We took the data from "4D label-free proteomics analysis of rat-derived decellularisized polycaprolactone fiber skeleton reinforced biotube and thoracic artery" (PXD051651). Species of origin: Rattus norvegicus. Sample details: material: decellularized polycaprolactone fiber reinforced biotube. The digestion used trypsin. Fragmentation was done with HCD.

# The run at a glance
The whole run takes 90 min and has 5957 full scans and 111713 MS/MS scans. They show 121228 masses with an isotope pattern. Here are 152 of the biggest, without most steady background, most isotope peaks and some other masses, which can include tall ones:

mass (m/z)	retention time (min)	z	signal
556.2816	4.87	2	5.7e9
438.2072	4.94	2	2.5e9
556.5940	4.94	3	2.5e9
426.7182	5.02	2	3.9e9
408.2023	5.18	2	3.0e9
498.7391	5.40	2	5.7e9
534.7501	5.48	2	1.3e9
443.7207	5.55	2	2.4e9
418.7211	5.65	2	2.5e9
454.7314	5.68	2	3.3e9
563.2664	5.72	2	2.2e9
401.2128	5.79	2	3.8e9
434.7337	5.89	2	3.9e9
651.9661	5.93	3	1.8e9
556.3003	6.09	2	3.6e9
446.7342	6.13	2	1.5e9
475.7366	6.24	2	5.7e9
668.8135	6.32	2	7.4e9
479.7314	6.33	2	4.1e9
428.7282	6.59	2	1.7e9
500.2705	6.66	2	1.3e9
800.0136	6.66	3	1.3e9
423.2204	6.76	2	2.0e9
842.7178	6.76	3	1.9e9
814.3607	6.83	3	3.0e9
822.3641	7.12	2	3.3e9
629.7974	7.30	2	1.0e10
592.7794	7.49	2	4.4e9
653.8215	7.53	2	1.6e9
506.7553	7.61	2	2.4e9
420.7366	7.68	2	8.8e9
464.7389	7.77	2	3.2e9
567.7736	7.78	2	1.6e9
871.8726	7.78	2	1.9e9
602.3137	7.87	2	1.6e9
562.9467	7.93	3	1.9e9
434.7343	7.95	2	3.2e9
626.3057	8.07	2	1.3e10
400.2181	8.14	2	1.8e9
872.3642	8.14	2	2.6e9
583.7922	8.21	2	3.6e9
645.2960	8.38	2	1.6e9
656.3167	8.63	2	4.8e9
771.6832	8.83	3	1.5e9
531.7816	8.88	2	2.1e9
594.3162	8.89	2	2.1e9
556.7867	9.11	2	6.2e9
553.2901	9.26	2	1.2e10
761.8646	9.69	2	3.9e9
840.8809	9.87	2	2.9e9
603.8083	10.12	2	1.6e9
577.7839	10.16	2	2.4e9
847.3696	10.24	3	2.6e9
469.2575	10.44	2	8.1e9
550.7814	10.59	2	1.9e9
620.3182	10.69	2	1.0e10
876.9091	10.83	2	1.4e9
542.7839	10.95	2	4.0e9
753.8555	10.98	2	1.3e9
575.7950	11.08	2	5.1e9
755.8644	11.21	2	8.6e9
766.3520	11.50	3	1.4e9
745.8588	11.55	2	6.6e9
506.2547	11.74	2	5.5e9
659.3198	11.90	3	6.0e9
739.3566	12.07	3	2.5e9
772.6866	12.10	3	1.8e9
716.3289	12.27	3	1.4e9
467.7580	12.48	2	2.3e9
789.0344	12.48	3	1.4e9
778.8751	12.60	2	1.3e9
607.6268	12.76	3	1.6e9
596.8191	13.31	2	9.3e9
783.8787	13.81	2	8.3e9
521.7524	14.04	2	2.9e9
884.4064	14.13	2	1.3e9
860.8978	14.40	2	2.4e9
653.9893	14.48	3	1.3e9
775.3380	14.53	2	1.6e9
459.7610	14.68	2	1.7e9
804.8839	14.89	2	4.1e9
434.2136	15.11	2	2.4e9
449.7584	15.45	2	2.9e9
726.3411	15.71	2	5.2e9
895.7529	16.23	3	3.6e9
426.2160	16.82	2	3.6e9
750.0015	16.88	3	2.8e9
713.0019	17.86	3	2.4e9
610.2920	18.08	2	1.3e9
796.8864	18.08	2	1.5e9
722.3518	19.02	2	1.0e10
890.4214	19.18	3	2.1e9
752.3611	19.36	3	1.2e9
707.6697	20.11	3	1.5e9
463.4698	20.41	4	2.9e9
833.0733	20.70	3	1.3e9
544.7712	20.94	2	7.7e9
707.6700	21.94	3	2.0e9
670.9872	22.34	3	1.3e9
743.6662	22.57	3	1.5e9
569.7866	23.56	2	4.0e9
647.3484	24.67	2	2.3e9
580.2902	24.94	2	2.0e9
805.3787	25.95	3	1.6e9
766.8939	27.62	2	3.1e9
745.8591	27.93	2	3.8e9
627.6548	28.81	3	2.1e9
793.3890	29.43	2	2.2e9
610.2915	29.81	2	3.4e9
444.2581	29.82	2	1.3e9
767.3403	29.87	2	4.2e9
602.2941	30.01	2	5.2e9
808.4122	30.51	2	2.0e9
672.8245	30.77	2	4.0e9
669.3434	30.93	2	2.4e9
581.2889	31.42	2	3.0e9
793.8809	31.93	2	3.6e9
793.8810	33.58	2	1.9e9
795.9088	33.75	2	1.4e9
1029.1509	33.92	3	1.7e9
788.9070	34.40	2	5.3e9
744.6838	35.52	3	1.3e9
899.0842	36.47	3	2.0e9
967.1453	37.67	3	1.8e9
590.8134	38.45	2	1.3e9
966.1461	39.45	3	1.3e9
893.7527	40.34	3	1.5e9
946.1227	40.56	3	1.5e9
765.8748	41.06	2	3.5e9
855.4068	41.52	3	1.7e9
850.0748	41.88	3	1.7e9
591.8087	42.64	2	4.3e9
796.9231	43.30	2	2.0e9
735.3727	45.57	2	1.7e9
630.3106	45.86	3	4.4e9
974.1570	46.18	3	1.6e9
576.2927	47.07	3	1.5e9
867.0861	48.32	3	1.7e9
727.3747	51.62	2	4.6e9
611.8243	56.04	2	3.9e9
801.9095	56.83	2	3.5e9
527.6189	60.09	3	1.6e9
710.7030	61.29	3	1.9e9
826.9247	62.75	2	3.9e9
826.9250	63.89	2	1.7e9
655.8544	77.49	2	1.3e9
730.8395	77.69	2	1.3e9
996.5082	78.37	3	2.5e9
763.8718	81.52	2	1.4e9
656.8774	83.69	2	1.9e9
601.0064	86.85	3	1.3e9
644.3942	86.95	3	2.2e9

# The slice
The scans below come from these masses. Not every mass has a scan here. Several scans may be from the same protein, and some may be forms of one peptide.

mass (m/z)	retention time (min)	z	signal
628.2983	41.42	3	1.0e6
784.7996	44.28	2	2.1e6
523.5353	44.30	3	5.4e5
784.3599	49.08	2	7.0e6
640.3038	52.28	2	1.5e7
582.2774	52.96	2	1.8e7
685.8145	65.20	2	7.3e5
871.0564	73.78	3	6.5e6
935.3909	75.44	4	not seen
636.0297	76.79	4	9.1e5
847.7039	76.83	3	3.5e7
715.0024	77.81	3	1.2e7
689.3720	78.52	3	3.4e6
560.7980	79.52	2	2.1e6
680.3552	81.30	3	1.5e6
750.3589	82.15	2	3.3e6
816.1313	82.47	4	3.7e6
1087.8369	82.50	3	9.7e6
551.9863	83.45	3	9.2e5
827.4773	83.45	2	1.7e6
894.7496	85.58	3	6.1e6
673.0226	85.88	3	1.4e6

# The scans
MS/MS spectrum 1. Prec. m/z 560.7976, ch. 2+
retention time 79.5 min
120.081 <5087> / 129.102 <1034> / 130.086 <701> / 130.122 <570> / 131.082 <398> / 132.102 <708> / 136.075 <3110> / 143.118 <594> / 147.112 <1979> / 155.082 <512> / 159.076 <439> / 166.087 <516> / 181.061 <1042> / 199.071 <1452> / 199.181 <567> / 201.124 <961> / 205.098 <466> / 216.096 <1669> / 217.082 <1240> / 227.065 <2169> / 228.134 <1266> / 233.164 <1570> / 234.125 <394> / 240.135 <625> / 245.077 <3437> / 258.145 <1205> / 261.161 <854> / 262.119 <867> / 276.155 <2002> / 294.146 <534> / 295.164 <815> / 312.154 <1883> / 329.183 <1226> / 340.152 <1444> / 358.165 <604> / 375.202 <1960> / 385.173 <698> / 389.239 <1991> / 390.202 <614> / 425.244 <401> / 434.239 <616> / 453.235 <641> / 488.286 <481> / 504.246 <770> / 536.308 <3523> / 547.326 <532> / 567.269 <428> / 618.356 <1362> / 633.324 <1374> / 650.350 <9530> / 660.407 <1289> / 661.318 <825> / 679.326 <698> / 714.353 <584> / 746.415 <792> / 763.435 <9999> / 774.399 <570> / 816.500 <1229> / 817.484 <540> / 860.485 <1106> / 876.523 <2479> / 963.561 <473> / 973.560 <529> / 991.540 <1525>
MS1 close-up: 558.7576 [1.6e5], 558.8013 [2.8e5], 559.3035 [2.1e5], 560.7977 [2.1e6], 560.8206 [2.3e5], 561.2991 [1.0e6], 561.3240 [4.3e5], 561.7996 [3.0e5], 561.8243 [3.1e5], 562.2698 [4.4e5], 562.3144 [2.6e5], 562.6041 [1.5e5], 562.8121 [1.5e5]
Fragment ions:
* 147.112 = y1+ +K
* 276.155 = y2+ +E
* 389.239 = y3+ +L
* 536.308 = y4+ +F
* 650.350 = y5+ +N
* 763.435 = y6+ +L
* 876.523 = y7+ +I
* 991.540 = y8+ +D
* 245.077 = b2+ +ED
* 358.165 = b3+ +I
* 129.102 = y1-H2O+
* 130.086 = y1-NH3+
* 258.145 = y2-H2O+
* 633.324 = y5-NH3+
* 746.415 = y6-NH3+
* 227.065 = b2-H2O+
* 340.152 = b3-H2O+
* 453.235 = b4-H2O+
* 567.269 = b5-H2O+
* 714.353 = b6-H2O+
* 217.082 = a2+
* 228.134 = int. LN
* 233.164 = int. FL-CO
* 234.125 = int. NF-CO
* 261.161 = int. FL
* 262.119 = int. NF
* 375.202 = int. LNF
* 390.202 = int. FLE
* 488.286 = int. ILNF
* 504.246 = int. NFLE
* 120.081 = imm F
Top candidate: EDILNFLEK
Match probability: 0.99
Alternative assignments: none found
From: Dihydrolipoamide acetyltransferase component of pyruvate dehydrogenase complex (Dbt, F7EMY8)

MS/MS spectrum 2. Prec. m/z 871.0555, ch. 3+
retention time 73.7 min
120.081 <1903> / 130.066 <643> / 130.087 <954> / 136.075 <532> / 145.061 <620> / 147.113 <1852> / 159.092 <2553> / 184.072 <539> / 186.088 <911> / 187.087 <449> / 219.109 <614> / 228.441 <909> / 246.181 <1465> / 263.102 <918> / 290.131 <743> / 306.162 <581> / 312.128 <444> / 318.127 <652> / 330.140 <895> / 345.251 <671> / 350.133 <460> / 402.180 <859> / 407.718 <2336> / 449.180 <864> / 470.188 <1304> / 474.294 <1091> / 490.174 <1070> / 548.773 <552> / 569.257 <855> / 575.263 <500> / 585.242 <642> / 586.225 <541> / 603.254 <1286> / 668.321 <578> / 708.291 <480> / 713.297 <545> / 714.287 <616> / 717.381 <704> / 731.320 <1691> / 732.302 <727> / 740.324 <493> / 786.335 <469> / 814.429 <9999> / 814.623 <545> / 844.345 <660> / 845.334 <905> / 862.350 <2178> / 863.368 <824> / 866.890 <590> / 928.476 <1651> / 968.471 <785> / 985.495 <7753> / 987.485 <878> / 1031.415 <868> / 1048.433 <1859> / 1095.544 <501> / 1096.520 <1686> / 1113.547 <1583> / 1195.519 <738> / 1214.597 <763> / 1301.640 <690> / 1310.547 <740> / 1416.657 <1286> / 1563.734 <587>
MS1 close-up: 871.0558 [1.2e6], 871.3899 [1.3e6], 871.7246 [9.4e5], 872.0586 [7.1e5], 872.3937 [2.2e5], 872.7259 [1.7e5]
Fragment ions:
* 147.113 = y1+ +K
* 246.181 = y2+ +V
* 345.251 = y3+ +V
* 474.294 = y4+ +E
* 717.381 = y6+ +NE
* 814.429 = y7+ +P
* 407.718 = y7++
* 928.476 = y8+ +N
* 985.495 = y9+ +G
* 1113.547 = y10+ +Q
* 1214.597 = y11+ +T
* 1301.640 = y12+ +S
* 1416.657 = y13+ +D
* 1563.734 = y14+ +F
* 145.061 = b2+ +GS
* 330.140 = b4+ +GQ
* 490.174 = b5+ +C[+57.0215]
* 603.254 = b6+ +I
* 731.320 = b7+ +Q
* 862.350 = b8+ +M
* 1048.433 = b9+ +W
* 1195.519 = b10+ +F
* 1310.547 = b11+ +D
* 130.087 = y1-NH3+
* 968.471 = y9-NH3+
* 1095.544 = y10-H2O+
* 1096.520 = y10-NH3+
* 548.773 = y10-NH3++
* 866.890 = y15-NH3++
* 184.072 = b3-H2O+
* 312.128 = b4-H2O+
* 585.242 = b6-H2O+
* 586.225 = b6-NH3+
* 713.297 = b7-H2O+
* 714.287 = b7-NH3+
* 844.345 = b8-H2O+
* 845.334 = b8-NH3+
* 1031.415 = b9-NH3+
* 575.263 = a6+
* 186.088 = int. GQ
* 263.102 = int. FD
* 290.131 = int. MW-CO
* 318.127 = int. MW
* 350.133 = int. FDS
* 402.180 = int. QC[+57.0215]I
* 449.180 = int. WFD
* 470.188 = int. PNEE
* 569.257 = int. PNEEV
* 668.321 = int. PNEEVV
* 120.081 = imm F
* 159.092 = imm W
Top candidate: GSGQC[+57.0215]IQMWFDSTQGNPNEEVVK
Match probability: 0.99
Alternative assignments: none found
From: Folate receptor 2 (Fetal) (Predicted), isoform CRA_a (Folr2, A6I6W6)

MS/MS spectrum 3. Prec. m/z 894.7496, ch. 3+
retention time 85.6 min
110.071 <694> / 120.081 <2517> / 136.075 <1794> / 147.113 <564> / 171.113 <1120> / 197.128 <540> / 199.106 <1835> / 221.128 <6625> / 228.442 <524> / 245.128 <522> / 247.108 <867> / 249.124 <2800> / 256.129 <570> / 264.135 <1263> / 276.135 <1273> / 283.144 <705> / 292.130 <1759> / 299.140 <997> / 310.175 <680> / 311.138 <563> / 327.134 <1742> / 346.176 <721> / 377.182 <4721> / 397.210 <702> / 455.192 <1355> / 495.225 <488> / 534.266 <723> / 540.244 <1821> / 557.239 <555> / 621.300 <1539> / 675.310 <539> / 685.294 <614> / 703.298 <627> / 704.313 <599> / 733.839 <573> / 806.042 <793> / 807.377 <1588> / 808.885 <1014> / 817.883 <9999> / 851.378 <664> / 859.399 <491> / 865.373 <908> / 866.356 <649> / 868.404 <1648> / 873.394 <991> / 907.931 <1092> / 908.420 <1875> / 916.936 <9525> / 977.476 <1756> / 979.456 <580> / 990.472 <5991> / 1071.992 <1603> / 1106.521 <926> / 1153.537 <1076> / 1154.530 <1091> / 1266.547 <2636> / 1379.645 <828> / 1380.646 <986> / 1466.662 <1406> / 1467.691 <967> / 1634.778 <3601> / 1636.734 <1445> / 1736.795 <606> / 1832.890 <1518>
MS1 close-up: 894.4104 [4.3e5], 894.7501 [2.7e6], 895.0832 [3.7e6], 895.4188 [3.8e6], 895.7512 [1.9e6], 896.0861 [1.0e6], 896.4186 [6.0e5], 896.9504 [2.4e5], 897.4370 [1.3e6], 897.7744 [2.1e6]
Fragment ions:
* 147.113 = y1+ +K
* 310.175 = y2+ +Y
* 397.210 = y3+ +S
* 199.106 = y3++
* 534.266 = y4+ +H
* 621.300 = y5+ +S
* 807.377 = y6+ +W
* 977.476 = y8+ +GL
* 1106.521 = y9+ +E
* 1266.547 = y10+ +C[+57.0215]
* 1379.645 = y11+ +L
* 1466.662 = y12+ +S
* 733.839 = y12++
* 1634.778 = y14+ +PA
* 817.883 = y14++
* 868.404 = y15++ +T
* 1832.890 = y16+ +P
* 916.936 = y16++
* 990.472 = y17++ +F
* 1071.992 = y18++ +Y
* 1153.537 = y19++ +Y
* 249.124 = b2+ +TF
* 377.182 = b3+ +Q
* 540.244 = b4+ +Y
* 703.298 = b5+ +Y
* 808.885 = y14-H2O++
* 859.399 = y15-H2O++
* 907.931 = y16-H2O++
* 908.420 = y16-NH3++
* 685.294 = b5-H2O+
* 221.128 = a2+
* 675.310 = a5+
* 171.113 = int. GL
* 245.128 = int. FP
* 256.129 = int. PAS
* 264.135 = int. QY-CO
* 276.135 = int. FQ
* 283.144 = int. YF-CO
* 292.130 = int. QY
* 299.140 = int. YY-CO
* 311.138 = int. YF
* 327.134 = int. YY
* 346.176 = int. FPT
* 455.192 = int. QYY
* 110.071 = imm H
* 120.081 = imm F
* 136.075 = imm Y
* 1380.646 = y11+ iso1
Top candidate: TFQYYFPTPASLC[+57.0215]EGLWSHSYK
Match probability: 0.99
Alternative assignments: none found
From: Folate receptor 2 (Fetal) (Predicted), isoform CRA_a (Folr2, A6I6W6)

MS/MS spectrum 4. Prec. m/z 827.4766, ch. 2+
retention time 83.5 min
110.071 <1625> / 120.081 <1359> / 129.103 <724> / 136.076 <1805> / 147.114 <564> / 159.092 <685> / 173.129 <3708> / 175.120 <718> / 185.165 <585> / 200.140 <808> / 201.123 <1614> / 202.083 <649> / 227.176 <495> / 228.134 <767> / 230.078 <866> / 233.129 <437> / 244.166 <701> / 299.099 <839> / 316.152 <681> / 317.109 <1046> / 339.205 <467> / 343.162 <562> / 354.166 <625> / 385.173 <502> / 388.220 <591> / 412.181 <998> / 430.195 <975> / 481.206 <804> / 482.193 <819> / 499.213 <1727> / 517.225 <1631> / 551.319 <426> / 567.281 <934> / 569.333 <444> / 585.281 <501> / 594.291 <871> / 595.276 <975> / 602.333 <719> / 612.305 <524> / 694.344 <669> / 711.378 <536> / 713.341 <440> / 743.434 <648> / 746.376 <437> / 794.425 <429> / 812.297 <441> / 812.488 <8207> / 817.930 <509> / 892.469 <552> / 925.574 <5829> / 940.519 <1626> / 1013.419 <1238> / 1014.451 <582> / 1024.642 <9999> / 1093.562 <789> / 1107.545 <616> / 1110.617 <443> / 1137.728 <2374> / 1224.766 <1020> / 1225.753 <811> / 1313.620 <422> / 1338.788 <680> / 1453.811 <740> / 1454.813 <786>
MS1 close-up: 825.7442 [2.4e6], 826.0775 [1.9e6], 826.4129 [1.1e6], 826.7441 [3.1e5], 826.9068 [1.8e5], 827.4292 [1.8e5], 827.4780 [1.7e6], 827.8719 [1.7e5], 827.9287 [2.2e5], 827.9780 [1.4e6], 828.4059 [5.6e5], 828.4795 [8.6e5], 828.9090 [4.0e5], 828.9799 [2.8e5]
Fragment ions:
* 147.114 = y1+ +K
* 244.166 = y2+ +P
* 388.220 = y4+ +GS
* 812.488 = y8+
* 925.574 = y9+ +L
* 1024.642 = y10+ +V
* 1137.728 = y11+ +I
* 1224.766 = y12+ +S
* 201.123 = b2+ +SI
* 316.152 = b3+ +D
* 430.195 = b4+ +N
* 517.225 = b5+ +S
* 129.103 = y1-H2O+
* 412.181 = b4-H2O+
* 499.213 = b5-H2O+
* 612.305 = b6-H2O+
* 173.129 = a2+
* 202.083 = int. NS
* 230.078 = int. DN
* 299.099 = int. DNS-H2O
* 317.109 = int. DNS
* 343.162 = int. IDN
* 569.333 = int. PLTLGS
Top candidate: SIDNSIVLPLTLGSPK
Match probability: 0.99
Alternative assignments: none found
From: Endoplasmic reticulum transmembrane helix translocase (Atp13a1, A6KAB6)

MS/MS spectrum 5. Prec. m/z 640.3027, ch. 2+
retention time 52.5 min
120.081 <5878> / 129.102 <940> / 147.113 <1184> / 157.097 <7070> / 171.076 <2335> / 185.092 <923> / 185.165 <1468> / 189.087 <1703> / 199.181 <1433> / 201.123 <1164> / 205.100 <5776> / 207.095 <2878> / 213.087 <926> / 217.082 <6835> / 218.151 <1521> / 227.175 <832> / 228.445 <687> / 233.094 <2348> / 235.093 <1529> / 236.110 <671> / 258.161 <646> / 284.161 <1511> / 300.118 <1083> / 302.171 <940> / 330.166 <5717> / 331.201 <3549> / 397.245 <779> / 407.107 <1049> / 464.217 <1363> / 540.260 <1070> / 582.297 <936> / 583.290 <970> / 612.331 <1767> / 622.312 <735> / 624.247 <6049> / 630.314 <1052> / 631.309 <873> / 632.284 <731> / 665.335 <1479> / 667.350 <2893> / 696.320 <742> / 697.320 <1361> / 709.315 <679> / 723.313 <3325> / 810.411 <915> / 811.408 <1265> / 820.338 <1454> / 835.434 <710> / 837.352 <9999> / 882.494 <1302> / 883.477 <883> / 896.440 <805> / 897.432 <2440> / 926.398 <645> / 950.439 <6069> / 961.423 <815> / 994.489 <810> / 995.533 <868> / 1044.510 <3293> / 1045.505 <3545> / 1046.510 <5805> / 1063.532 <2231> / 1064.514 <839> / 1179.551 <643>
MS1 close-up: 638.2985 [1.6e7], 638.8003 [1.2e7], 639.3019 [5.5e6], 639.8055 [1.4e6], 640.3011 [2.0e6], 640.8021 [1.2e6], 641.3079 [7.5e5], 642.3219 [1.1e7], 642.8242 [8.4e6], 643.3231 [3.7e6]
Fragment ions:
* 147.113 = y1+ +K
* 218.151 = y2+ +A
* 464.217 = y4+ +MD
* 624.247 = y5+ +C[+57.0215]
* 723.313 = y6+ +V
* 837.352 = y7+ +N
* 950.439 = y8+ +L
* 1063.532 = y9+ +L
* 217.082 = b2+ +TD
* 330.166 = b3+ +L
* 129.102 = y1-H2O+
* 201.123 = y2-NH3+
* 820.338 = y7-NH3+
* 1045.505 = y9-H2O+
* 1046.510 = y9-NH3+
* 540.260 = b5-NH3+
* 189.087 = a2+
* 302.171 = a3+
* 631.309 = prec-H2O++
* 199.181 = int. LL-CO
* 227.175 = int. LL
* 407.107 = int. C[+57.0215]MD
Top candidate: TDLLNVC[+57.0215]MDAK
Match probability: 0.99
Alternative assignments: none found
From: Folate receptor 2 (Fetal) (Predicted), isoform CRA_a (Folr2, A6I6W6)

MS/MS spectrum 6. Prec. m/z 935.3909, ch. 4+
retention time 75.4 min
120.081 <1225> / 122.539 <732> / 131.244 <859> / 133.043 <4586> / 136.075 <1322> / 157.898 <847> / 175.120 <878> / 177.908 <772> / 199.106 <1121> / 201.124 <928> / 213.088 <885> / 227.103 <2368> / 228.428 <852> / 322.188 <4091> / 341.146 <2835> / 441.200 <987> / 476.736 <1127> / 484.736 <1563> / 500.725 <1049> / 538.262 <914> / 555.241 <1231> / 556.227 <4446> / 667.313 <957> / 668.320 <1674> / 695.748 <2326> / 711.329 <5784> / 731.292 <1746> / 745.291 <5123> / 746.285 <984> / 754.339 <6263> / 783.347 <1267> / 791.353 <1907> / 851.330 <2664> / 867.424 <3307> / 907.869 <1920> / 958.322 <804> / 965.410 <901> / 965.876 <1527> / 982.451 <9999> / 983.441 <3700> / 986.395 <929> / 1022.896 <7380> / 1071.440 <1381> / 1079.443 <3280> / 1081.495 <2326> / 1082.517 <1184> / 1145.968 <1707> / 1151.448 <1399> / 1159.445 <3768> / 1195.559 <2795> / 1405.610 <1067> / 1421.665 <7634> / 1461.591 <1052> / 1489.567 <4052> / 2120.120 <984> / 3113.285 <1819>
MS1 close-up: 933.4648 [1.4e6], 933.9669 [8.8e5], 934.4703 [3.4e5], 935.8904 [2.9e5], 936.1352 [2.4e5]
Fragment ions:
* 175.120 = y1+ +R
* 322.188 = y2+ +F
* 538.262 = y4+ +TD
* 667.313 = y5+ +E
* 754.339 = y6+ +S
* 867.424 = y7+ +I
* 982.451 = y8+ +D
* 1195.559 = y10+ +NV
* 1421.665 = y12+ +PE
* 711.329 = y12++
* 791.353 = y13++ +C[+57.0215]
* 695.748 = b12++
* 1489.567 = b13+ +V
* 745.291 = b13++
* 851.330 = b15++ +PD
* 907.869 = b16++ +I
* 1022.896 = b18++ +DD
* 1079.443 = b19++ +I
* 1159.445 = b20++ +C[+57.0215]
* 965.410 = y8-NH3+
* 199.106 = int. PE-CO
* 201.124 = int. IS
* 213.088 = int. PD
* 227.103 = int. PE
* 341.146 = int. PEN
* 441.200 = int. PDID
* 555.241 = int. PENVD
* 556.227 = int. PDIDD
* 120.081 = imm F
* 133.043 = imm C(cam)
Top candidate: GDAC[+57.0215]KDDFDHDNVPDIDDIC[+57.0215]PENVDISETDFR
Match probability: 0.99
Alternative assignments: none found
From: Thrombospondin-1 (Thbs1, A0A0G2JV24)

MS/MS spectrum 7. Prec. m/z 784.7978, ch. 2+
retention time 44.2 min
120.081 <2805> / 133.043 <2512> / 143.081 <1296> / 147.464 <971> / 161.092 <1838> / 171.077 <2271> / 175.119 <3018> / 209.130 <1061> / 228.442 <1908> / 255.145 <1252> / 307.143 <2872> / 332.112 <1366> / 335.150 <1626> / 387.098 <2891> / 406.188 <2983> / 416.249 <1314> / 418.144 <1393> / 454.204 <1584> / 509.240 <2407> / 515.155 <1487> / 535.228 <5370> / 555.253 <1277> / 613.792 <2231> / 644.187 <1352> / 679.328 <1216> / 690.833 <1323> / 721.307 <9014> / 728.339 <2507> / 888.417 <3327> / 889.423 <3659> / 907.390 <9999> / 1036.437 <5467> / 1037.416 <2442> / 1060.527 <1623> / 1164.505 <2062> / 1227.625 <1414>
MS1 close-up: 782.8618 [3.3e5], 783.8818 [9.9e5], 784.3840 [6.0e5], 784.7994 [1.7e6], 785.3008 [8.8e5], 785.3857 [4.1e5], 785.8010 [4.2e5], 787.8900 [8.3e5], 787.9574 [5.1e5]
Fragment ions:
* 175.119 = y1+ +R
* 335.150 = y2+ +C[+57.0215]
* 406.188 = y3+ +A
* 535.228 = y4+ +E
* 721.307 = y5+ +W
* 907.390 = y6+ +W
* 454.204 = y6++
* 1036.437 = y7+ +E
* 1164.505 = y8+ +Q
* 387.098 = b3-H2O+
* 515.155 = b4-H2O+
* 644.187 = b5-H2O+
* 133.043 = imm C(cam)
Top candidate: EDC[+57.0215]QEWWEAC[+57.0215]R
Match probability: 0.99
Alternative assignments: none found
From: Folate receptor 2 (Fetal) (Predicted), isoform CRA_a (Folr2, A6I6W6)

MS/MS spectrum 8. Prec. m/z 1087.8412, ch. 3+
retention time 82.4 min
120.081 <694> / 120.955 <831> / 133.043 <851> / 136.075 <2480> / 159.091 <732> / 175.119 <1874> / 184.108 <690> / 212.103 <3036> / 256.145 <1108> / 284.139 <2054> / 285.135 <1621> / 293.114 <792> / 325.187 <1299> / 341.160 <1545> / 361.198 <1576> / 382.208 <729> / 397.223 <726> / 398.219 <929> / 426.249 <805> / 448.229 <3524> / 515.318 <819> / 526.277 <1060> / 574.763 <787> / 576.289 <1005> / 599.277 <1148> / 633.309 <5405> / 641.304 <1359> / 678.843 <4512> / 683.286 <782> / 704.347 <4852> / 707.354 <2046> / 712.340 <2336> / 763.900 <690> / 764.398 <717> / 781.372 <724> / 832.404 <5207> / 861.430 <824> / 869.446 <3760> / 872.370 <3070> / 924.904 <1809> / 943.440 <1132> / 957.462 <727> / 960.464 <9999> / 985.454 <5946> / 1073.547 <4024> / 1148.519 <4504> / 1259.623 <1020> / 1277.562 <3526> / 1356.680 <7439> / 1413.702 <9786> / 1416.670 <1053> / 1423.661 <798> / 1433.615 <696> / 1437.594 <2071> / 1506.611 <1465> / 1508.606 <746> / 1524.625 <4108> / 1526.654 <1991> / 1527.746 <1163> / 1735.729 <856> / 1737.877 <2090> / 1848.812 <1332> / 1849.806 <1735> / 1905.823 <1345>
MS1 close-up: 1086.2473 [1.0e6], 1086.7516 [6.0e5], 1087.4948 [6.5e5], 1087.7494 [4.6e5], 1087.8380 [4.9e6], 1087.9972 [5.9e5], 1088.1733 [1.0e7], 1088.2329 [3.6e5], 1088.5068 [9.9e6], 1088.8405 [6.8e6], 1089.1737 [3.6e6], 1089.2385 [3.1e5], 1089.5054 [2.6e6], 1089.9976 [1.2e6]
Fragment ions:
* 175.119 = y1+ +R
* 361.198 = y2+ +W
* 448.229 = y3+ +S
* 576.289 = y4+ +Q
* 633.309 = y5+ +G
* 704.347 = y6+ +A
* 832.404 = y7+ +Q
* 960.464 = y8+ +Q
* 1073.547 = y9+ +I
* 1259.623 = y10+ +W
* 1356.680 = y11+ +P
* 678.843 = y11++
* 1413.702 = y12+ +G
* 707.354 = y12++
* 763.900 = y13++ +L
* 1737.877 = y15+ +PN
* 869.446 = y15++
* 285.135 = b2+ +HF
* 398.219 = b3+ +I
* 526.277 = b4+ +Q
* 641.304 = b5+ +D
* 712.340 = b6+ +A
* 872.370 = b7+ +C[+57.0215]
* 985.454 = b8+ +L
* 1148.519 = b9+ +Y
* 574.763 = b9++
* 1277.562 = b10+ +E
* 1437.594 = b11+ +C[+57.0215]
* 1524.625 = b12+ +S
* 1735.729 = b14+ +PN
* 1848.812 = b15+ +L
* 924.904 = b15++
* 1905.823 = b16+ +G
* 943.440 = y8-NH3+
* 1506.611 = b12-H2O+
* 957.462 = a8+
* 184.108 = int. PN-CO
* 212.103 = int. PN
* 256.145 = int. PW-CO
* 284.139 = int. PW
* 293.114 = int. YE
* 325.187 = int. PNL
* 341.160 = int. GPW
* 382.208 = int. PNLG
* 397.223 = int. PWI
* 120.081 = imm F
* 133.043 = imm C(cam)
* 136.075 = imm Y
* 159.091 = imm W
* 764.398 = y13++ iso1
* 1849.806 = b15+ iso1
Top candidate: HFIQDAC[+57.0215]LYEC[+57.0215]SPNLGPWIQQAGQSWR
Match probability: 0.99
Alternative assignments: none found
From: Folate receptor 2 (Fetal) (Predicted), isoform CRA_a (Folr2, A6I6W6)

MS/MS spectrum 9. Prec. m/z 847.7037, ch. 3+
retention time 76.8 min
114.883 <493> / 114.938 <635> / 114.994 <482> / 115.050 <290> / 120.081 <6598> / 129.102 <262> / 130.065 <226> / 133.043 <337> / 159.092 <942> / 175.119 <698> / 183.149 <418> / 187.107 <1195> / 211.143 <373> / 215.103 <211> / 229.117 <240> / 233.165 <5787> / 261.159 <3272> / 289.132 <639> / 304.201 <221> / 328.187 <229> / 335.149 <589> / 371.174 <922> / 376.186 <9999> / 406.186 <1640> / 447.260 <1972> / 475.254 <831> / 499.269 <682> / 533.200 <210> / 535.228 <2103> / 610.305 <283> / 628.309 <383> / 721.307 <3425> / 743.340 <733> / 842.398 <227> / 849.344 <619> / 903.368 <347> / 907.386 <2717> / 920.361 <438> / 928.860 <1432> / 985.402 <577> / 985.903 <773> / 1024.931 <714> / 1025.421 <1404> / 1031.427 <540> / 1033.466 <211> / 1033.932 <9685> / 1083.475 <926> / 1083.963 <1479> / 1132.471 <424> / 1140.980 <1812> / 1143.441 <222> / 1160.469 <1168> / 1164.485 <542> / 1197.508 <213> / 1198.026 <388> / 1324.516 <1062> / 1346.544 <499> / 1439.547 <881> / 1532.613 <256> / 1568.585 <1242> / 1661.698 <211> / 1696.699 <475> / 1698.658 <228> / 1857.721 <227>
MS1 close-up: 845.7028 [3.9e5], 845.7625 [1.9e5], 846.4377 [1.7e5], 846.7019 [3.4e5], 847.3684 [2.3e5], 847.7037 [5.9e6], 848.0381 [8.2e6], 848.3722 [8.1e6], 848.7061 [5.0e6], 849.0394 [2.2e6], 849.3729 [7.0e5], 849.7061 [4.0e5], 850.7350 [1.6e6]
Against scan 7, the neutral mass is about 972.51 Da heavier. Shared peaks include that scan's y1+, y2+, y3+, y4+, y5+, y6+ and y8+.
Fragment ions:
* 175.119 = y1+ +R
* 335.149 = y2+ +C[+57.0215]
* 406.186 = y3+ +A
* 535.228 = y4+ +E
* 721.307 = y5+ +W
* 907.386 = y6+ +W
* 1164.485 = y8+ +QE
* 1324.516 = y9+ +C[+57.0215]
* 1439.547 = y10+ +D
* 1568.585 = y11+ +E
* 928.860 = y13++ +C[+57.0215]K
* 985.402 = y14++ +L
* 1033.932 = y15++ +P
* 1140.980 = y17++ +DV
* 1197.508 = y18++ +L
* 261.159 = b2+ +FL
* 376.186 = b3+ +D
* 475.254 = b4+ +V
* 1024.931 = y15-H2O++
* 1025.421 = y15-NH3++
* 1132.471 = y17-NH3++
* 233.165 = a2+
* 447.260 = a4+
* 183.149 = int. PL-CO
* 187.107 = int. DV-CO
* 211.143 = int. PL
* 215.103 = int. DV
* 229.117 = int. LD
* 289.132 = int. C[+57.0215]K
* 328.187 = int. LDV
* 371.174 = int. PLC[+57.0215]
* 499.269 = int. PLC[+57.0215]K
* 533.200 = int. C[+57.0215]KED
* 628.309 = int. PLC[+57.0215]KE
* 743.340 = int. PLC[+57.0215]KED
* 120.081 = imm F
* 133.043 = imm C(cam)
* 159.092 = imm W
* 985.903 = y14++ iso1
Top candidate: FLDVPLC[+57.0215]KEDC[+57.0215]QEWWEAC[+57.0215]R
Match probability: 0.99
Alternative assignments: none found
From: Folate receptor 2 (Fetal) (Predicted), isoform CRA_a (Folr2, A6I6W6)

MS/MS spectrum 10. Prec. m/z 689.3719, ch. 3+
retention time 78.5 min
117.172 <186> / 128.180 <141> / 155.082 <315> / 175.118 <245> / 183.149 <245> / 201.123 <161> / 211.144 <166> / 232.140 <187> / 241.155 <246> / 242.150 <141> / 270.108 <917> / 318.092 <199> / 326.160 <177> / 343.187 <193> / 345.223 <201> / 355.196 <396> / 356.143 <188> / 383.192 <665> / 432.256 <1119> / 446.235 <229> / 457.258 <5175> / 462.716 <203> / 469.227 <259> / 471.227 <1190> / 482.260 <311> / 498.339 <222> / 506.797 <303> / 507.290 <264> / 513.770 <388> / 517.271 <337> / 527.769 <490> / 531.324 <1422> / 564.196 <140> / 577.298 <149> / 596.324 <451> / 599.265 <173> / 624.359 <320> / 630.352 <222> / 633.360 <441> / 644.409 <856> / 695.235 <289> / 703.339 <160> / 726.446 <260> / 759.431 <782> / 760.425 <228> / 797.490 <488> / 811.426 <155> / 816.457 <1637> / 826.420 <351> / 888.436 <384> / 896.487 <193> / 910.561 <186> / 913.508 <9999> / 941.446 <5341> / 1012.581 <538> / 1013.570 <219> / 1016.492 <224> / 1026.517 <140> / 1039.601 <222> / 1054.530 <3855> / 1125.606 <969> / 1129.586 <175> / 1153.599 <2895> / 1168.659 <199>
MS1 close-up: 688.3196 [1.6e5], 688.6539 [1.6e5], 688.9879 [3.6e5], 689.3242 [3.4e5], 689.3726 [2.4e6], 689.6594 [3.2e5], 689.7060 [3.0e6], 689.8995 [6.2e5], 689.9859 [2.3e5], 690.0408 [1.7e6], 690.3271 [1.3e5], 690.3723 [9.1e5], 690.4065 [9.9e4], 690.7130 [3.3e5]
Fragment ions:
* 175.118 = y1+ +R
* 232.140 = y2+ +G
* 345.223 = y3+ +I
* 432.256 = y4+ +S
* 531.324 = y5+ +V
* 644.409 = y6+ +I
* 759.431 = y7+ +D
* 816.457 = y8+ +G
* 913.508 = y9+ +P
* 457.258 = y9++
* 1012.581 = y10+ +V
* 506.797 = y10++
* 343.187 = b2+ +WR
* 624.359 = b5+ +PIA
* 826.420 = b7+ +SD
* 941.446 = b8+ +D
* 471.227 = b8++
* 1054.530 = b9+ +I
* 527.769 = b9++
* 1153.599 = b10+ +V
* 577.298 = b10++
* 896.487 = y9-NH3+
* 326.160 = b2-NH3+
* 462.716 = b8-NH3++
* 703.339 = b13-NH3++
* 1125.606 = a10+
* 155.082 = int. PG
* 183.149 = int. PI-CO
* 201.123 = int. SI
* 211.144 = int. PI
* 270.108 = int. PGD
* 318.092 = int. SDD
* 383.192 = int. PGDI
* 482.260 = int. PGDIV
* 599.265 = int. PIASDD
Top candidate: WRPIASDDIVPGDIVSIGR
Match probability: 0.99
Alternative assignments: none found
From: Endoplasmic reticulum transmembrane helix translocase (Atp13a1, A6KAB6)

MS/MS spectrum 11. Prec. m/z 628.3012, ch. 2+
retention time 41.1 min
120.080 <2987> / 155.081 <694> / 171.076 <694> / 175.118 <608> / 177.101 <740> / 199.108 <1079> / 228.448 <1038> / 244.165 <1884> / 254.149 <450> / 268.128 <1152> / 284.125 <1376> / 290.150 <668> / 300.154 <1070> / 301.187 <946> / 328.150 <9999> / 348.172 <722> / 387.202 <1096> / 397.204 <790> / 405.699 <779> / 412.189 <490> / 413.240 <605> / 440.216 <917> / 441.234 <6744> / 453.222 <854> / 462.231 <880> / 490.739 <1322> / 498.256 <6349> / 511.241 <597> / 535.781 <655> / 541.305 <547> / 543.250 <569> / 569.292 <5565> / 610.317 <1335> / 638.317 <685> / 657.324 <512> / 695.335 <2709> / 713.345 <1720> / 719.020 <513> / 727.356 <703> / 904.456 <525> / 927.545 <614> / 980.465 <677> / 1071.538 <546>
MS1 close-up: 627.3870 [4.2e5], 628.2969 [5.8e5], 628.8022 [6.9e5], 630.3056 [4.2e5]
Fragment ions: none
Top candidate: none found

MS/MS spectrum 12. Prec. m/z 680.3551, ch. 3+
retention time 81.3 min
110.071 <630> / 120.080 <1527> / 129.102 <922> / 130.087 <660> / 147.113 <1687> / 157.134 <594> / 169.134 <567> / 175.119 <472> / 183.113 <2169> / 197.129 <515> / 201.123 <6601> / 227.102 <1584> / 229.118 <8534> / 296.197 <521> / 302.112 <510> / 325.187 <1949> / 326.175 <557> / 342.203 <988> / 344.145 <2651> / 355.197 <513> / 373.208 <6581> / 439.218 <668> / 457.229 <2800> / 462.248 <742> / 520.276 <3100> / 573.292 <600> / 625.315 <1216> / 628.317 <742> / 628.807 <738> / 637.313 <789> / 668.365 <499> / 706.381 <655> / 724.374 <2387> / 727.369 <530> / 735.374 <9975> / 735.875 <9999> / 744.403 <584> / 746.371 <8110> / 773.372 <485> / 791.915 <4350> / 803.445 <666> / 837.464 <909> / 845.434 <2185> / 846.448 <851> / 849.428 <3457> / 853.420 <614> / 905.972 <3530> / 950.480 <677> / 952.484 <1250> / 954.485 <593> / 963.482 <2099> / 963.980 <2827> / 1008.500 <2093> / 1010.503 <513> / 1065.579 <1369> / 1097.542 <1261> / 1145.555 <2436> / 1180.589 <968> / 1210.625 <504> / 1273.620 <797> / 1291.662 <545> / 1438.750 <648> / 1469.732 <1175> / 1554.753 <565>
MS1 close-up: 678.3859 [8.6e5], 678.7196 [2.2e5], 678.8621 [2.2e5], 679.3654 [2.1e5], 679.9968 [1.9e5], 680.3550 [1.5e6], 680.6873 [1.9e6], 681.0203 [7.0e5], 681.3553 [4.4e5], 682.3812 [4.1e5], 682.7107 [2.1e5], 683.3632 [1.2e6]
Fragment ions:
* 147.113 = y1+ +K
* 373.208 = y3+ +PE
* 520.276 = y4+ +F
* 746.371 = y6+ +PE
* 845.434 = y7+ +V
* 1008.500 = y8+ +Y
* 1145.555 = y9+ +H
* 1273.620 = y10+ +Q
* 637.313 = y10++
* 1469.732 = y12+ +PV
* 735.374 = y12++
* 791.915 = y13++ +L
* 849.428 = y14++ +D
* 905.972 = y15++ +L
* 963.482 = y16++ +D
* 229.118 = b2+ +LD
* 342.203 = b3+ +L
* 457.229 = b4+ +D
* 129.102 = y1-H2O+
* 130.087 = y1-NH3+
* 355.197 = y3-H2O+
* 954.485 = y16-H2O++
* 439.218 = b4-H2O+
* 201.123 = a2+
* 169.134 = int. PV-CO
* 197.129 = int. PV
* 227.102 = int. PE
* 325.187 = int. PVQ
* 344.145 = int. DLD
* 462.248 = int. PVQH
* 724.374 = int. PVQHYV
* 110.071 = imm H
* 120.080 = imm F
* 735.875 = y12++ iso1
* 963.980 = y16++ iso1
Top candidate: LDLDLPVQHYVPEFPEK
Match probability: 0.99
Alternative assignments: none found
From: Serine beta-lactamase-like protein LACTB, mitochondrial (Lactb, D3ZFJ6)

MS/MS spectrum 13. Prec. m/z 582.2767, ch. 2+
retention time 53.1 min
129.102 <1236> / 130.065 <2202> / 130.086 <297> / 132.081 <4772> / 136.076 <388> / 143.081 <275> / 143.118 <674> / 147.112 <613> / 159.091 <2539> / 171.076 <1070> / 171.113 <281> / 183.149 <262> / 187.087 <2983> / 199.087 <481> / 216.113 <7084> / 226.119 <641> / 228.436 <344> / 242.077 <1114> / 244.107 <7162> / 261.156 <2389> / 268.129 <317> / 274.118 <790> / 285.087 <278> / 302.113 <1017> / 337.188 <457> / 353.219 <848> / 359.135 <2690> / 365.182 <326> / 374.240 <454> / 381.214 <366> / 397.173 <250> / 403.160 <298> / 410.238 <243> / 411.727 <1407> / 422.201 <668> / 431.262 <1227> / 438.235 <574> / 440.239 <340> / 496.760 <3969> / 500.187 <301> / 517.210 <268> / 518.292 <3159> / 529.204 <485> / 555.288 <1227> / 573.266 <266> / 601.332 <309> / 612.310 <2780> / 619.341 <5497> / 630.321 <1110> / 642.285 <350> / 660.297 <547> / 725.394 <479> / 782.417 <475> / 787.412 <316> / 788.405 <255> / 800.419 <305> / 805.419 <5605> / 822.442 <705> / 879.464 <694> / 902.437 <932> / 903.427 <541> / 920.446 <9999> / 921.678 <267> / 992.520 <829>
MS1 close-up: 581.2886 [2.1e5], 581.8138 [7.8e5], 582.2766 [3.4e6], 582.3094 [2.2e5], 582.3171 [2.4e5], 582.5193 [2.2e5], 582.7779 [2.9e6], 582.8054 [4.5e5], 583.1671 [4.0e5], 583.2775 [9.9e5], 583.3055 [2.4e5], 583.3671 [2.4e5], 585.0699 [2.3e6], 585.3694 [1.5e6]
Fragment ions:
* 147.112 = y1+ +K
* 261.156 = y2+ +N
* 374.240 = y3+ +I
* 431.262 = y4+ +G
* 518.292 = y5+ +S
* 619.341 = y6+ +T
* 805.419 = y7+ +W
* 920.446 = y8+ +D
* 244.107 = b2+ +GW
* 359.135 = b3+ +D
* 129.102 = y1-H2O+
* 130.086 = y1-NH3+
* 601.332 = y6-H2O+
* 787.412 = y7-H2O+
* 902.437 = y8-H2O+
* 903.427 = y8-NH3+
* 216.113 = a2+
* 143.118 = int. GI-CO
* 171.113 = int. GI
* 274.118 = int. WD-CO
* 302.113 = int. WD
* 403.160 = int. DWT
* 159.091 = imm W
Top candidate: GWDWTSGINK
Match probability: 0.99
Alternative assignments: none found
From: Folate receptor 2 (Fetal) (Predicted), isoform CRA_a (Folr2, A6I6W6)

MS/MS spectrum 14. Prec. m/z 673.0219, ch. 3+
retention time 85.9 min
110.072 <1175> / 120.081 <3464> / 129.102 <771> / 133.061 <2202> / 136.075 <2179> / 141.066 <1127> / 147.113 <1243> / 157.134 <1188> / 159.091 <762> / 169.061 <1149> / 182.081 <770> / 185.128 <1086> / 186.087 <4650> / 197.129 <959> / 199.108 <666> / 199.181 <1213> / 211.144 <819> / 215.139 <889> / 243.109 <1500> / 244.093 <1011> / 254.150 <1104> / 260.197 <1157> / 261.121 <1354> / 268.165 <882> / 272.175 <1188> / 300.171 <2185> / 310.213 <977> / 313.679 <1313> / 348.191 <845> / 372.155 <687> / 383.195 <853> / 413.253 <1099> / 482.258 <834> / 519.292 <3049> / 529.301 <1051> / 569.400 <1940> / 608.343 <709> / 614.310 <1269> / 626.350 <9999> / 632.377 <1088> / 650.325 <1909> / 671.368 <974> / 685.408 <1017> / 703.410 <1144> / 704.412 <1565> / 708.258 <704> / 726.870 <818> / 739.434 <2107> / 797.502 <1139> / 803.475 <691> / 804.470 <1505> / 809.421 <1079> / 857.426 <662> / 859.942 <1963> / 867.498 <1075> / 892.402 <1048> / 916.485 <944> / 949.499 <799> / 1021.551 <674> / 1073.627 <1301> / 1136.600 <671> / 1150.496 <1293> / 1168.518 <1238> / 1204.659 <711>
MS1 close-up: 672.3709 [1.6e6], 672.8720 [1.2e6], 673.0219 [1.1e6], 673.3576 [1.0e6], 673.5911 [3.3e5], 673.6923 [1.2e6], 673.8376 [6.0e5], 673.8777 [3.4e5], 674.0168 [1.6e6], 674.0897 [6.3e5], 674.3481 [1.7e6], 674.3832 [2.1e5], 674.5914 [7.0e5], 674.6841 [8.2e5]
Fragment ions:
* 147.113 = y1+ +K
* 260.197 = y2+ +I
* 569.400 = y5+ +PIV
* 797.502 = y7+ +EV
* 1073.627 = y9+ +FE
* 1204.659 = y10+ +M
* 671.368 = y11++ +H
* 809.421 = y13++ +FE
* 859.942 = y14++ +T
* 916.485 = y15++ +I
* 186.087 = b2+ +AN
* 129.102 = y1-H2O+
* 169.061 = b2-NH3+
* 383.195 = b4-NH3+
* 310.213 = int. VPI
* 110.072 = imm H
* 120.081 = imm F
Top candidate: ANITFEHMFEEVPIVIK
Match probability: 0.99
Alternative assignments: none found
From: Eukaryotic translation initiation factor 3 subunit H (Eif3h, Q6P9U8)
Probable co-eluting peptide: IIGLDQVAGMSETALPGAFK, charge 3, m/z 673.36; its peaks: y5+ 519.292, y6+ 632.377, y7+ 703.410, b7+ 739.434, b9+ 867.498

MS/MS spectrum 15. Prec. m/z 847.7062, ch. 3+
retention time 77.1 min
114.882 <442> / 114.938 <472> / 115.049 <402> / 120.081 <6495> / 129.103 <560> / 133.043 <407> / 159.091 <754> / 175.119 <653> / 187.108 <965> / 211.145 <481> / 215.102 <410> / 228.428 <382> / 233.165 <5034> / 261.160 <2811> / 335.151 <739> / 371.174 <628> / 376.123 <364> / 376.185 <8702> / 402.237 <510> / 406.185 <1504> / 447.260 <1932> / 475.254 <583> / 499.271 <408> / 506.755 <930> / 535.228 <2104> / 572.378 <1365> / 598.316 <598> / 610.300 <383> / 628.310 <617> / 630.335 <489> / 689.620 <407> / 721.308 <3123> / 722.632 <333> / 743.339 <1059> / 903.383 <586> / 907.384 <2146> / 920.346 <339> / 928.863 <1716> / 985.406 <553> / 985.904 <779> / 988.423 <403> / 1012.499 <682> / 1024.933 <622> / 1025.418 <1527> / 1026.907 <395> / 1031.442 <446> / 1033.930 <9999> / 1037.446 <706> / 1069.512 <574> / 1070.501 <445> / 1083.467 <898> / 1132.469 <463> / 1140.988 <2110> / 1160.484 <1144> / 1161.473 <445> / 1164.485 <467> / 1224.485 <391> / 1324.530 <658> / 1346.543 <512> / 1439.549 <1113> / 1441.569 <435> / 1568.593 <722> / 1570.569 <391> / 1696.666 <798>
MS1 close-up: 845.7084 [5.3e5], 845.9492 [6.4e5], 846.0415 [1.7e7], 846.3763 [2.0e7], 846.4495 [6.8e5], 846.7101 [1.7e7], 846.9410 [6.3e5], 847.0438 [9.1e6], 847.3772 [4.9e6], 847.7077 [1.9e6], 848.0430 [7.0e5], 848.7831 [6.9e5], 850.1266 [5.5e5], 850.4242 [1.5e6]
Same precursor as scan 9 and at about the same time. Recurring here: scan 9's y8+, y9+, y10+, y11+, y13++, y14++, y15++ and y17++.
Fragment ions:
* 175.119 = y1+ +R
* 335.151 = y2+ +C[+57.0215]
* 406.185 = y3+ +A
* 535.228 = y4+ +E
* 721.308 = y5+ +W
* 907.384 = y6+ +W
* 1164.485 = y8+ +QE
* 1324.530 = y9+ +C[+57.0215]
* 1439.549 = y10+ +D
* 1568.593 = y11+ +E
* 1696.666 = y12+ +K
* 928.863 = y13++ +C[+57.0215]
* 985.406 = y14++ +L
* 1033.930 = y15++ +P
* 1083.467 = y16++ +V
* 1140.988 = y17++ +D
* 261.160 = b2+ +FL
* 376.185 = b3+ +D
* 475.254 = b4+ +V
* 920.346 = y13-NH3++
* 1024.933 = y15-H2O++
* 1025.418 = y15-NH3++
* 1132.469 = y17-NH3++
* 233.165 = a2+
* 447.260 = a4+
* 187.108 = int. DV-CO
* 211.145 = int. PL
* 215.102 = int. DV
* 371.174 = int. PLC[+57.0215]
* 499.271 = int. PLC[+57.0215]K
* 628.310 = int. PLC[+57.0215]KE
* 743.339 = int. PLC[+57.0215]KED
* 120.081 = imm F
* 133.043 = imm C(cam)
* 159.091 = imm W
* 985.904 = y14++ iso1
Top candidate: FLDVPLC[+57.0215]KEDC[+57.0215]QEWWEAC[+57.0215]R
Match probability: 0.99
Alternative assignments: none found
From: Folate receptor 2 (Fetal) (Predicted), isoform CRA_a (Folr2, A6I6W6)

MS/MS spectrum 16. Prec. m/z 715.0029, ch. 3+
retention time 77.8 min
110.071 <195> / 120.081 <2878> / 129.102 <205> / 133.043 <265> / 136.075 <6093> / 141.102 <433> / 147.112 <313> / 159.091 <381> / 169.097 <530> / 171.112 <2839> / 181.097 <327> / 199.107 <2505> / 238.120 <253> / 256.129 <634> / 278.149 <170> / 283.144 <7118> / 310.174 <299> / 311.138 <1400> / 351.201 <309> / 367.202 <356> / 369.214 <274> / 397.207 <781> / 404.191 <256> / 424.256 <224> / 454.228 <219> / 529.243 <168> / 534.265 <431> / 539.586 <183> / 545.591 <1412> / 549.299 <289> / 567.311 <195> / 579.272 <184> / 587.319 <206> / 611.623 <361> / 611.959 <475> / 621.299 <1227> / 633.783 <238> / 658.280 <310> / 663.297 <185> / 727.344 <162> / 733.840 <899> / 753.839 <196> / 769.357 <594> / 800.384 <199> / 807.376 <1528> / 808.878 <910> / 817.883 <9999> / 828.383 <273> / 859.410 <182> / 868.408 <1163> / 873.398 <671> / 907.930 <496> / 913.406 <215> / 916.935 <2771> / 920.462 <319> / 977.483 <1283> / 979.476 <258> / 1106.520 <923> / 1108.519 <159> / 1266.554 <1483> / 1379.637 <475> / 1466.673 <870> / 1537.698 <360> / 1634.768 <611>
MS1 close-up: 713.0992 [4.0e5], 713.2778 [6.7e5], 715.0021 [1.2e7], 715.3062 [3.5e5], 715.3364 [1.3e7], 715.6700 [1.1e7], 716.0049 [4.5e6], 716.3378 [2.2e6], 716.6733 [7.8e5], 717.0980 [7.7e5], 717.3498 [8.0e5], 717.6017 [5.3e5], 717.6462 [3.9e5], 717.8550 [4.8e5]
Relative to scan 3, this peptide measures about 539.24 Da lighter. Shared peaks include that scan's y10+, y11+, y12+, y12++, y14+, y14++, y15++ and y16++.
Fragment ions:
* 147.112 = y1+ +K
* 310.174 = y2+ +Y
* 397.207 = y3+ +S
* 199.107 = y3++
* 534.265 = y4+ +H
* 621.299 = y5+ +S
* 807.376 = y6+ +W
* 404.191 = y6++
* 920.462 = y7+ +L
* 977.483 = y8+ +G
* 1106.520 = y9+ +E
* 1266.554 = y10+ +C[+57.0215]
* 633.783 = y10++
* 1379.637 = y11+ +L
* 1466.673 = y12+ +S
* 733.840 = y12++
* 1537.698 = y13+ +A
* 769.357 = y13++
* 1634.768 = y14+ +P
* 817.883 = y14++
* 868.408 = y15++ +T
* 579.272 = y15+++
* 916.935 = y16++ +P
* 611.623 = y16+++
* 311.138 = b2+ +YF
* 129.102 = y1-H2O+
* 808.878 = y14-H2O++
* 859.410 = y15-H2O++
* 907.930 = y16-H2O++
* 283.144 = a2+
* 141.102 = int. PA-CO
* 169.097 = int. PA
* 171.112 = int. GL
* 238.120 = int. PAS-H2O
* 256.129 = int. PAS
* 369.214 = int. PASL
* 454.228 = int. PTPAS
* 529.243 = int. PASLC[+57.0215]
* 567.311 = int. PTPASL
* 110.071 = imm H
* 120.081 = imm F
* 133.043 = imm C(cam)
* 136.075 = imm Y
* 159.091 = imm W
* 611.959 = y16+++ iso1
Top candidate: YFPTPASLC[+57.0215]EGLWSHSYK
Match probability: 0.99
Alternative assignments: none found
From: Folate receptor 2 (Fetal) (Predicted), isoform CRA_a (Folr2, A6I6W6)

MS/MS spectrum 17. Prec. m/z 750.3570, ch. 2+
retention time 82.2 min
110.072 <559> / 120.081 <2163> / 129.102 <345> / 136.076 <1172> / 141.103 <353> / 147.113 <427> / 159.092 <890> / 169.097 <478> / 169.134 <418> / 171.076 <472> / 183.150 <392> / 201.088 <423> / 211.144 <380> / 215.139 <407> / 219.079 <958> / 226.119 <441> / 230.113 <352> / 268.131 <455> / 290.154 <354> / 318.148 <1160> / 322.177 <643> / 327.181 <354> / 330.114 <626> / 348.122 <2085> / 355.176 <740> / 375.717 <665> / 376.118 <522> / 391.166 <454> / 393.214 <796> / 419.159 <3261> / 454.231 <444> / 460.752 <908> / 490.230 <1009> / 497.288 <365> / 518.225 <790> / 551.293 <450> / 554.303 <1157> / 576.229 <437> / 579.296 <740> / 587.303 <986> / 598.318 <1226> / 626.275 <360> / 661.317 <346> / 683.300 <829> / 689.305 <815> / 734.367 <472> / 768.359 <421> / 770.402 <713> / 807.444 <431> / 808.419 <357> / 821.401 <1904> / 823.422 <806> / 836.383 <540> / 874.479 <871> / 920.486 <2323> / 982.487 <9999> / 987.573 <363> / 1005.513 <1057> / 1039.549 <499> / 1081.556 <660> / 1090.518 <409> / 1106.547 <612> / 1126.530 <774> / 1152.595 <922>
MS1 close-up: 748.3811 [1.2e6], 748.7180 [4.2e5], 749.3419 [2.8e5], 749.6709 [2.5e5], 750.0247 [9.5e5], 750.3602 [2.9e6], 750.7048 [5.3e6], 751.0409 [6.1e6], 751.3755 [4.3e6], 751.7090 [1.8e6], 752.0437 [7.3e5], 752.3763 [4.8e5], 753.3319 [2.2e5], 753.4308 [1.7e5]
Fragment ions:
* 147.113 = y1+ +K
* 770.402 = y6+
* 982.487 = y8+ +PD
* 1081.556 = y9+ +V
* 1152.595 = y10+ +A
* 201.088 = b2+ +AE
* 348.122 = b3+ +M[+15.9949]
* 419.159 = b4+ +A
* 518.225 = b5+ +V
* 129.102 = y1-H2O+
* 330.114 = b3-H2O+
* 454.231 = b5-CH4SO+
* 391.166 = a4+
* 490.230 = a5+
* 318.148 = int. M[+15.9949]AV
* 576.229 = int. PDFSE
* 120.081 = imm F
Top candidate: AEM[+15.9949]AVPDFSELFK
Match probability: 0.99
Alternative assignments: none found
From: Endoplasmic reticulum transmembrane helix translocase (Atp13a1, A6KAB6)

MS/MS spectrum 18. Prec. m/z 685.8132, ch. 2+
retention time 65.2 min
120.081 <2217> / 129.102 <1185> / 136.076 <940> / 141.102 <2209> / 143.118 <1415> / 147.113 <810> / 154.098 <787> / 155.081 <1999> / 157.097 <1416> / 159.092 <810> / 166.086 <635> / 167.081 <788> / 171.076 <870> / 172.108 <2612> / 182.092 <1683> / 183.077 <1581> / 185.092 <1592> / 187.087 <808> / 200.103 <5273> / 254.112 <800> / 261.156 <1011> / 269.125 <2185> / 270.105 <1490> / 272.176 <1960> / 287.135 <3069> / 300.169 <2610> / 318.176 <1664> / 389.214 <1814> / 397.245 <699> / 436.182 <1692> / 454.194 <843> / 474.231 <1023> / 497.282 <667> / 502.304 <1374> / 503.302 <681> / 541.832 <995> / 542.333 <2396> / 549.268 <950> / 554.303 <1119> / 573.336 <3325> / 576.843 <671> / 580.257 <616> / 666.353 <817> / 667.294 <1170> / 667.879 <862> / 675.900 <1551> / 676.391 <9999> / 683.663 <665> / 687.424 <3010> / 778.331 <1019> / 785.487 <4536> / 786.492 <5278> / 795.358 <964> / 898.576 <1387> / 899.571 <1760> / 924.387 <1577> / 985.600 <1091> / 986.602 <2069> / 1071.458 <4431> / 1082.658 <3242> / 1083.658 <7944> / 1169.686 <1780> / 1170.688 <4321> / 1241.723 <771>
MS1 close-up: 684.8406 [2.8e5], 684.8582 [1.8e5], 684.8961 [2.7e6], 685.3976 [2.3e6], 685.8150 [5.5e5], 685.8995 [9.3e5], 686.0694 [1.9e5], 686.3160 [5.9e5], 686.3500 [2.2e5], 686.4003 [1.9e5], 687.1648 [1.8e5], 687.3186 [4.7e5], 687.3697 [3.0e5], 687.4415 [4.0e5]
Fragment ions:
* 147.113 = y1+ +K
* 261.156 = y3+ +GG
* 580.257 = y6+ +GMM
* 667.294 = y7+ +S
* 795.358 = y8+ +Q
* 924.387 = y9+ +E
* 1071.458 = y10+ +F
* 300.169 = b2+ +LW
* 129.102 = y1-H2O+
* 778.331 = y8-NH3+
* 454.194 = y9-NH3++
* 272.176 = a2+
* 120.081 = imm F
* 159.092 = imm W
Top candidate: LWFEQSGMMGGK
Match probability: 0.99
Alternative assignments: none found
From: Scavenger receptor class B member 1 (Scarb1, P97943)

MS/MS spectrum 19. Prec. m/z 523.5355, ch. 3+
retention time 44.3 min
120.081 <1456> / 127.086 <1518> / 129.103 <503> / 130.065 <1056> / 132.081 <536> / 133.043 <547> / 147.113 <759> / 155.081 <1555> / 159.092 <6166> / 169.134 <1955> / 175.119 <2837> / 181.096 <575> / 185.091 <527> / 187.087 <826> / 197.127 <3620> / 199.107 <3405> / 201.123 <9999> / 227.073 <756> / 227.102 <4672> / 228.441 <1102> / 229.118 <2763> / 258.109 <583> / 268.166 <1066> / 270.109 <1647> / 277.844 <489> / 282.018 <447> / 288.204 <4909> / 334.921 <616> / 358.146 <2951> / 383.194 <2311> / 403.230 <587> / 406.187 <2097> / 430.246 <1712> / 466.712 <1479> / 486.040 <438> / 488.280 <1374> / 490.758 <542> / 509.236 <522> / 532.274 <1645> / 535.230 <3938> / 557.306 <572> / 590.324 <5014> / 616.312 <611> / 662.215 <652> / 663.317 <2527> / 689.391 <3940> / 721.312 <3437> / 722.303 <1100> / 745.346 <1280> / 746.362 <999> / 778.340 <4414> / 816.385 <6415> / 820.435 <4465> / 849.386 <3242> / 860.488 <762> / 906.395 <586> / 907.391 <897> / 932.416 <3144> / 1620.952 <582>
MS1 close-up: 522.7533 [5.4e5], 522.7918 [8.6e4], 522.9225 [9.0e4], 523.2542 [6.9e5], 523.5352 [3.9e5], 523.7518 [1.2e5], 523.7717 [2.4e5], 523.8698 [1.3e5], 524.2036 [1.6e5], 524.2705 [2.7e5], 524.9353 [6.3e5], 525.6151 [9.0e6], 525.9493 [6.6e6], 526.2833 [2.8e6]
Same neutral mass as scan 7, at another charge and at about the same time. The peaks in common include scan 7's y1+, y3+, y4+, y5+ and y6+.
Fragment ions:
* 175.119 = y1+ +R
* 406.187 = y3+ +AC[+57.0215]
* 535.230 = y4+ +E
* 721.312 = y5+ +W
* 907.391 = y6+ +W
* 662.215 = b5+
* 133.043 = imm C(cam)
* 159.092 = imm W
Top candidate: EDC[+57.0215]QEWWEAC[+57.0215]R
Match probability: 0.99
Alternative assignments: none found
From: Folate receptor 2 (Fetal) (Predicted), isoform CRA_a (Folr2, A6I6W6)

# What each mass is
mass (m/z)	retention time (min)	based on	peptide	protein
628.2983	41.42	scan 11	unknown	-
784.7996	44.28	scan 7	EDC[+57.0215]QEWWEAC[+57.0215]R	Folr2
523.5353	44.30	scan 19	EDC[+57.0215]QEWWEAC[+57.0215]R	Folr2
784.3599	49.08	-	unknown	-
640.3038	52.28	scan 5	TDLLNVC[+57.0215]MDAK	Folr2
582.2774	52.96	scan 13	GWDWTSGINK	Folr2
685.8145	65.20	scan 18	LWFEQSGMMGGK	Scarb1
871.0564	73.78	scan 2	GSGQC[+57.0215]IQMWFDSTQGNPNEEVVK	Folr2
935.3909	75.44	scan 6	GDAC[+57.0215]KDDFDHDNVPDIDDIC[+57.0215]PENVDISETDFR	Thbs1
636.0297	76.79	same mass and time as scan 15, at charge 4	FLDVPLC[+57.0215]KEDC[+57.0215]QEWWEAC[+57.0215]R	Folr2
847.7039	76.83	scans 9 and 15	FLDVPLC[+57.0215]KEDC[+57.0215]QEWWEAC[+57.0215]R	Folr2
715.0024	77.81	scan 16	YFPTPASLC[+57.0215]EGLWSHSYK	Folr2
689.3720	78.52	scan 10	WRPIASDDIVPGDIVSIGR	Atp13a1
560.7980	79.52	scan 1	EDILNFLEK	Dbt
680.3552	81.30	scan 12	LDLDLPVQHYVPEFPEK	Lactb
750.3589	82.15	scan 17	AEM[+15.9949]AVPDFSELFK	Atp13a1
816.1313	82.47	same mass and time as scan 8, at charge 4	HFIQDAC[+57.0215]LYEC[+57.0215]SPNLGPWIQQAGQSWR	Folr2
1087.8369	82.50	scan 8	HFIQDAC[+57.0215]LYEC[+57.0215]SPNLGPWIQQAGQSWR	Folr2
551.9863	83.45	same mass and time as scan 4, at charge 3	SIDNSIVLPLTLGSPK	Atp13a1
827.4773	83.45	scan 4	SIDNSIVLPLTLGSPK	Atp13a1
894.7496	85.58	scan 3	TFQYYFPTPASLC[+57.0215]EGLWSHSYK	Folr2
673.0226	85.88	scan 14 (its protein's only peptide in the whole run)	ANITFEHMFEEVPIVIK	Eif3h (rests on one peptide)

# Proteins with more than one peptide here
- Scans 2, 3, 5, 7, 8, 9, 13, 15, 16 and 19: 8 peptides of Folate receptor 2 (Fetal) (Predicted), isoform CRA_a (Folr2, A6I6W6). These scans cover residues 24-34, 92-118, 122-140, 152-161, 170-191 and 198-220 of its 252 residues.
- Scans 4, 10 and 17: 3 peptides of Endoplasmic reticulum transmembrane helix translocase (Atp13a1, A6KAB6). These scans cover residues 221-233, 303-321 and 780-795 of its 1197 residues.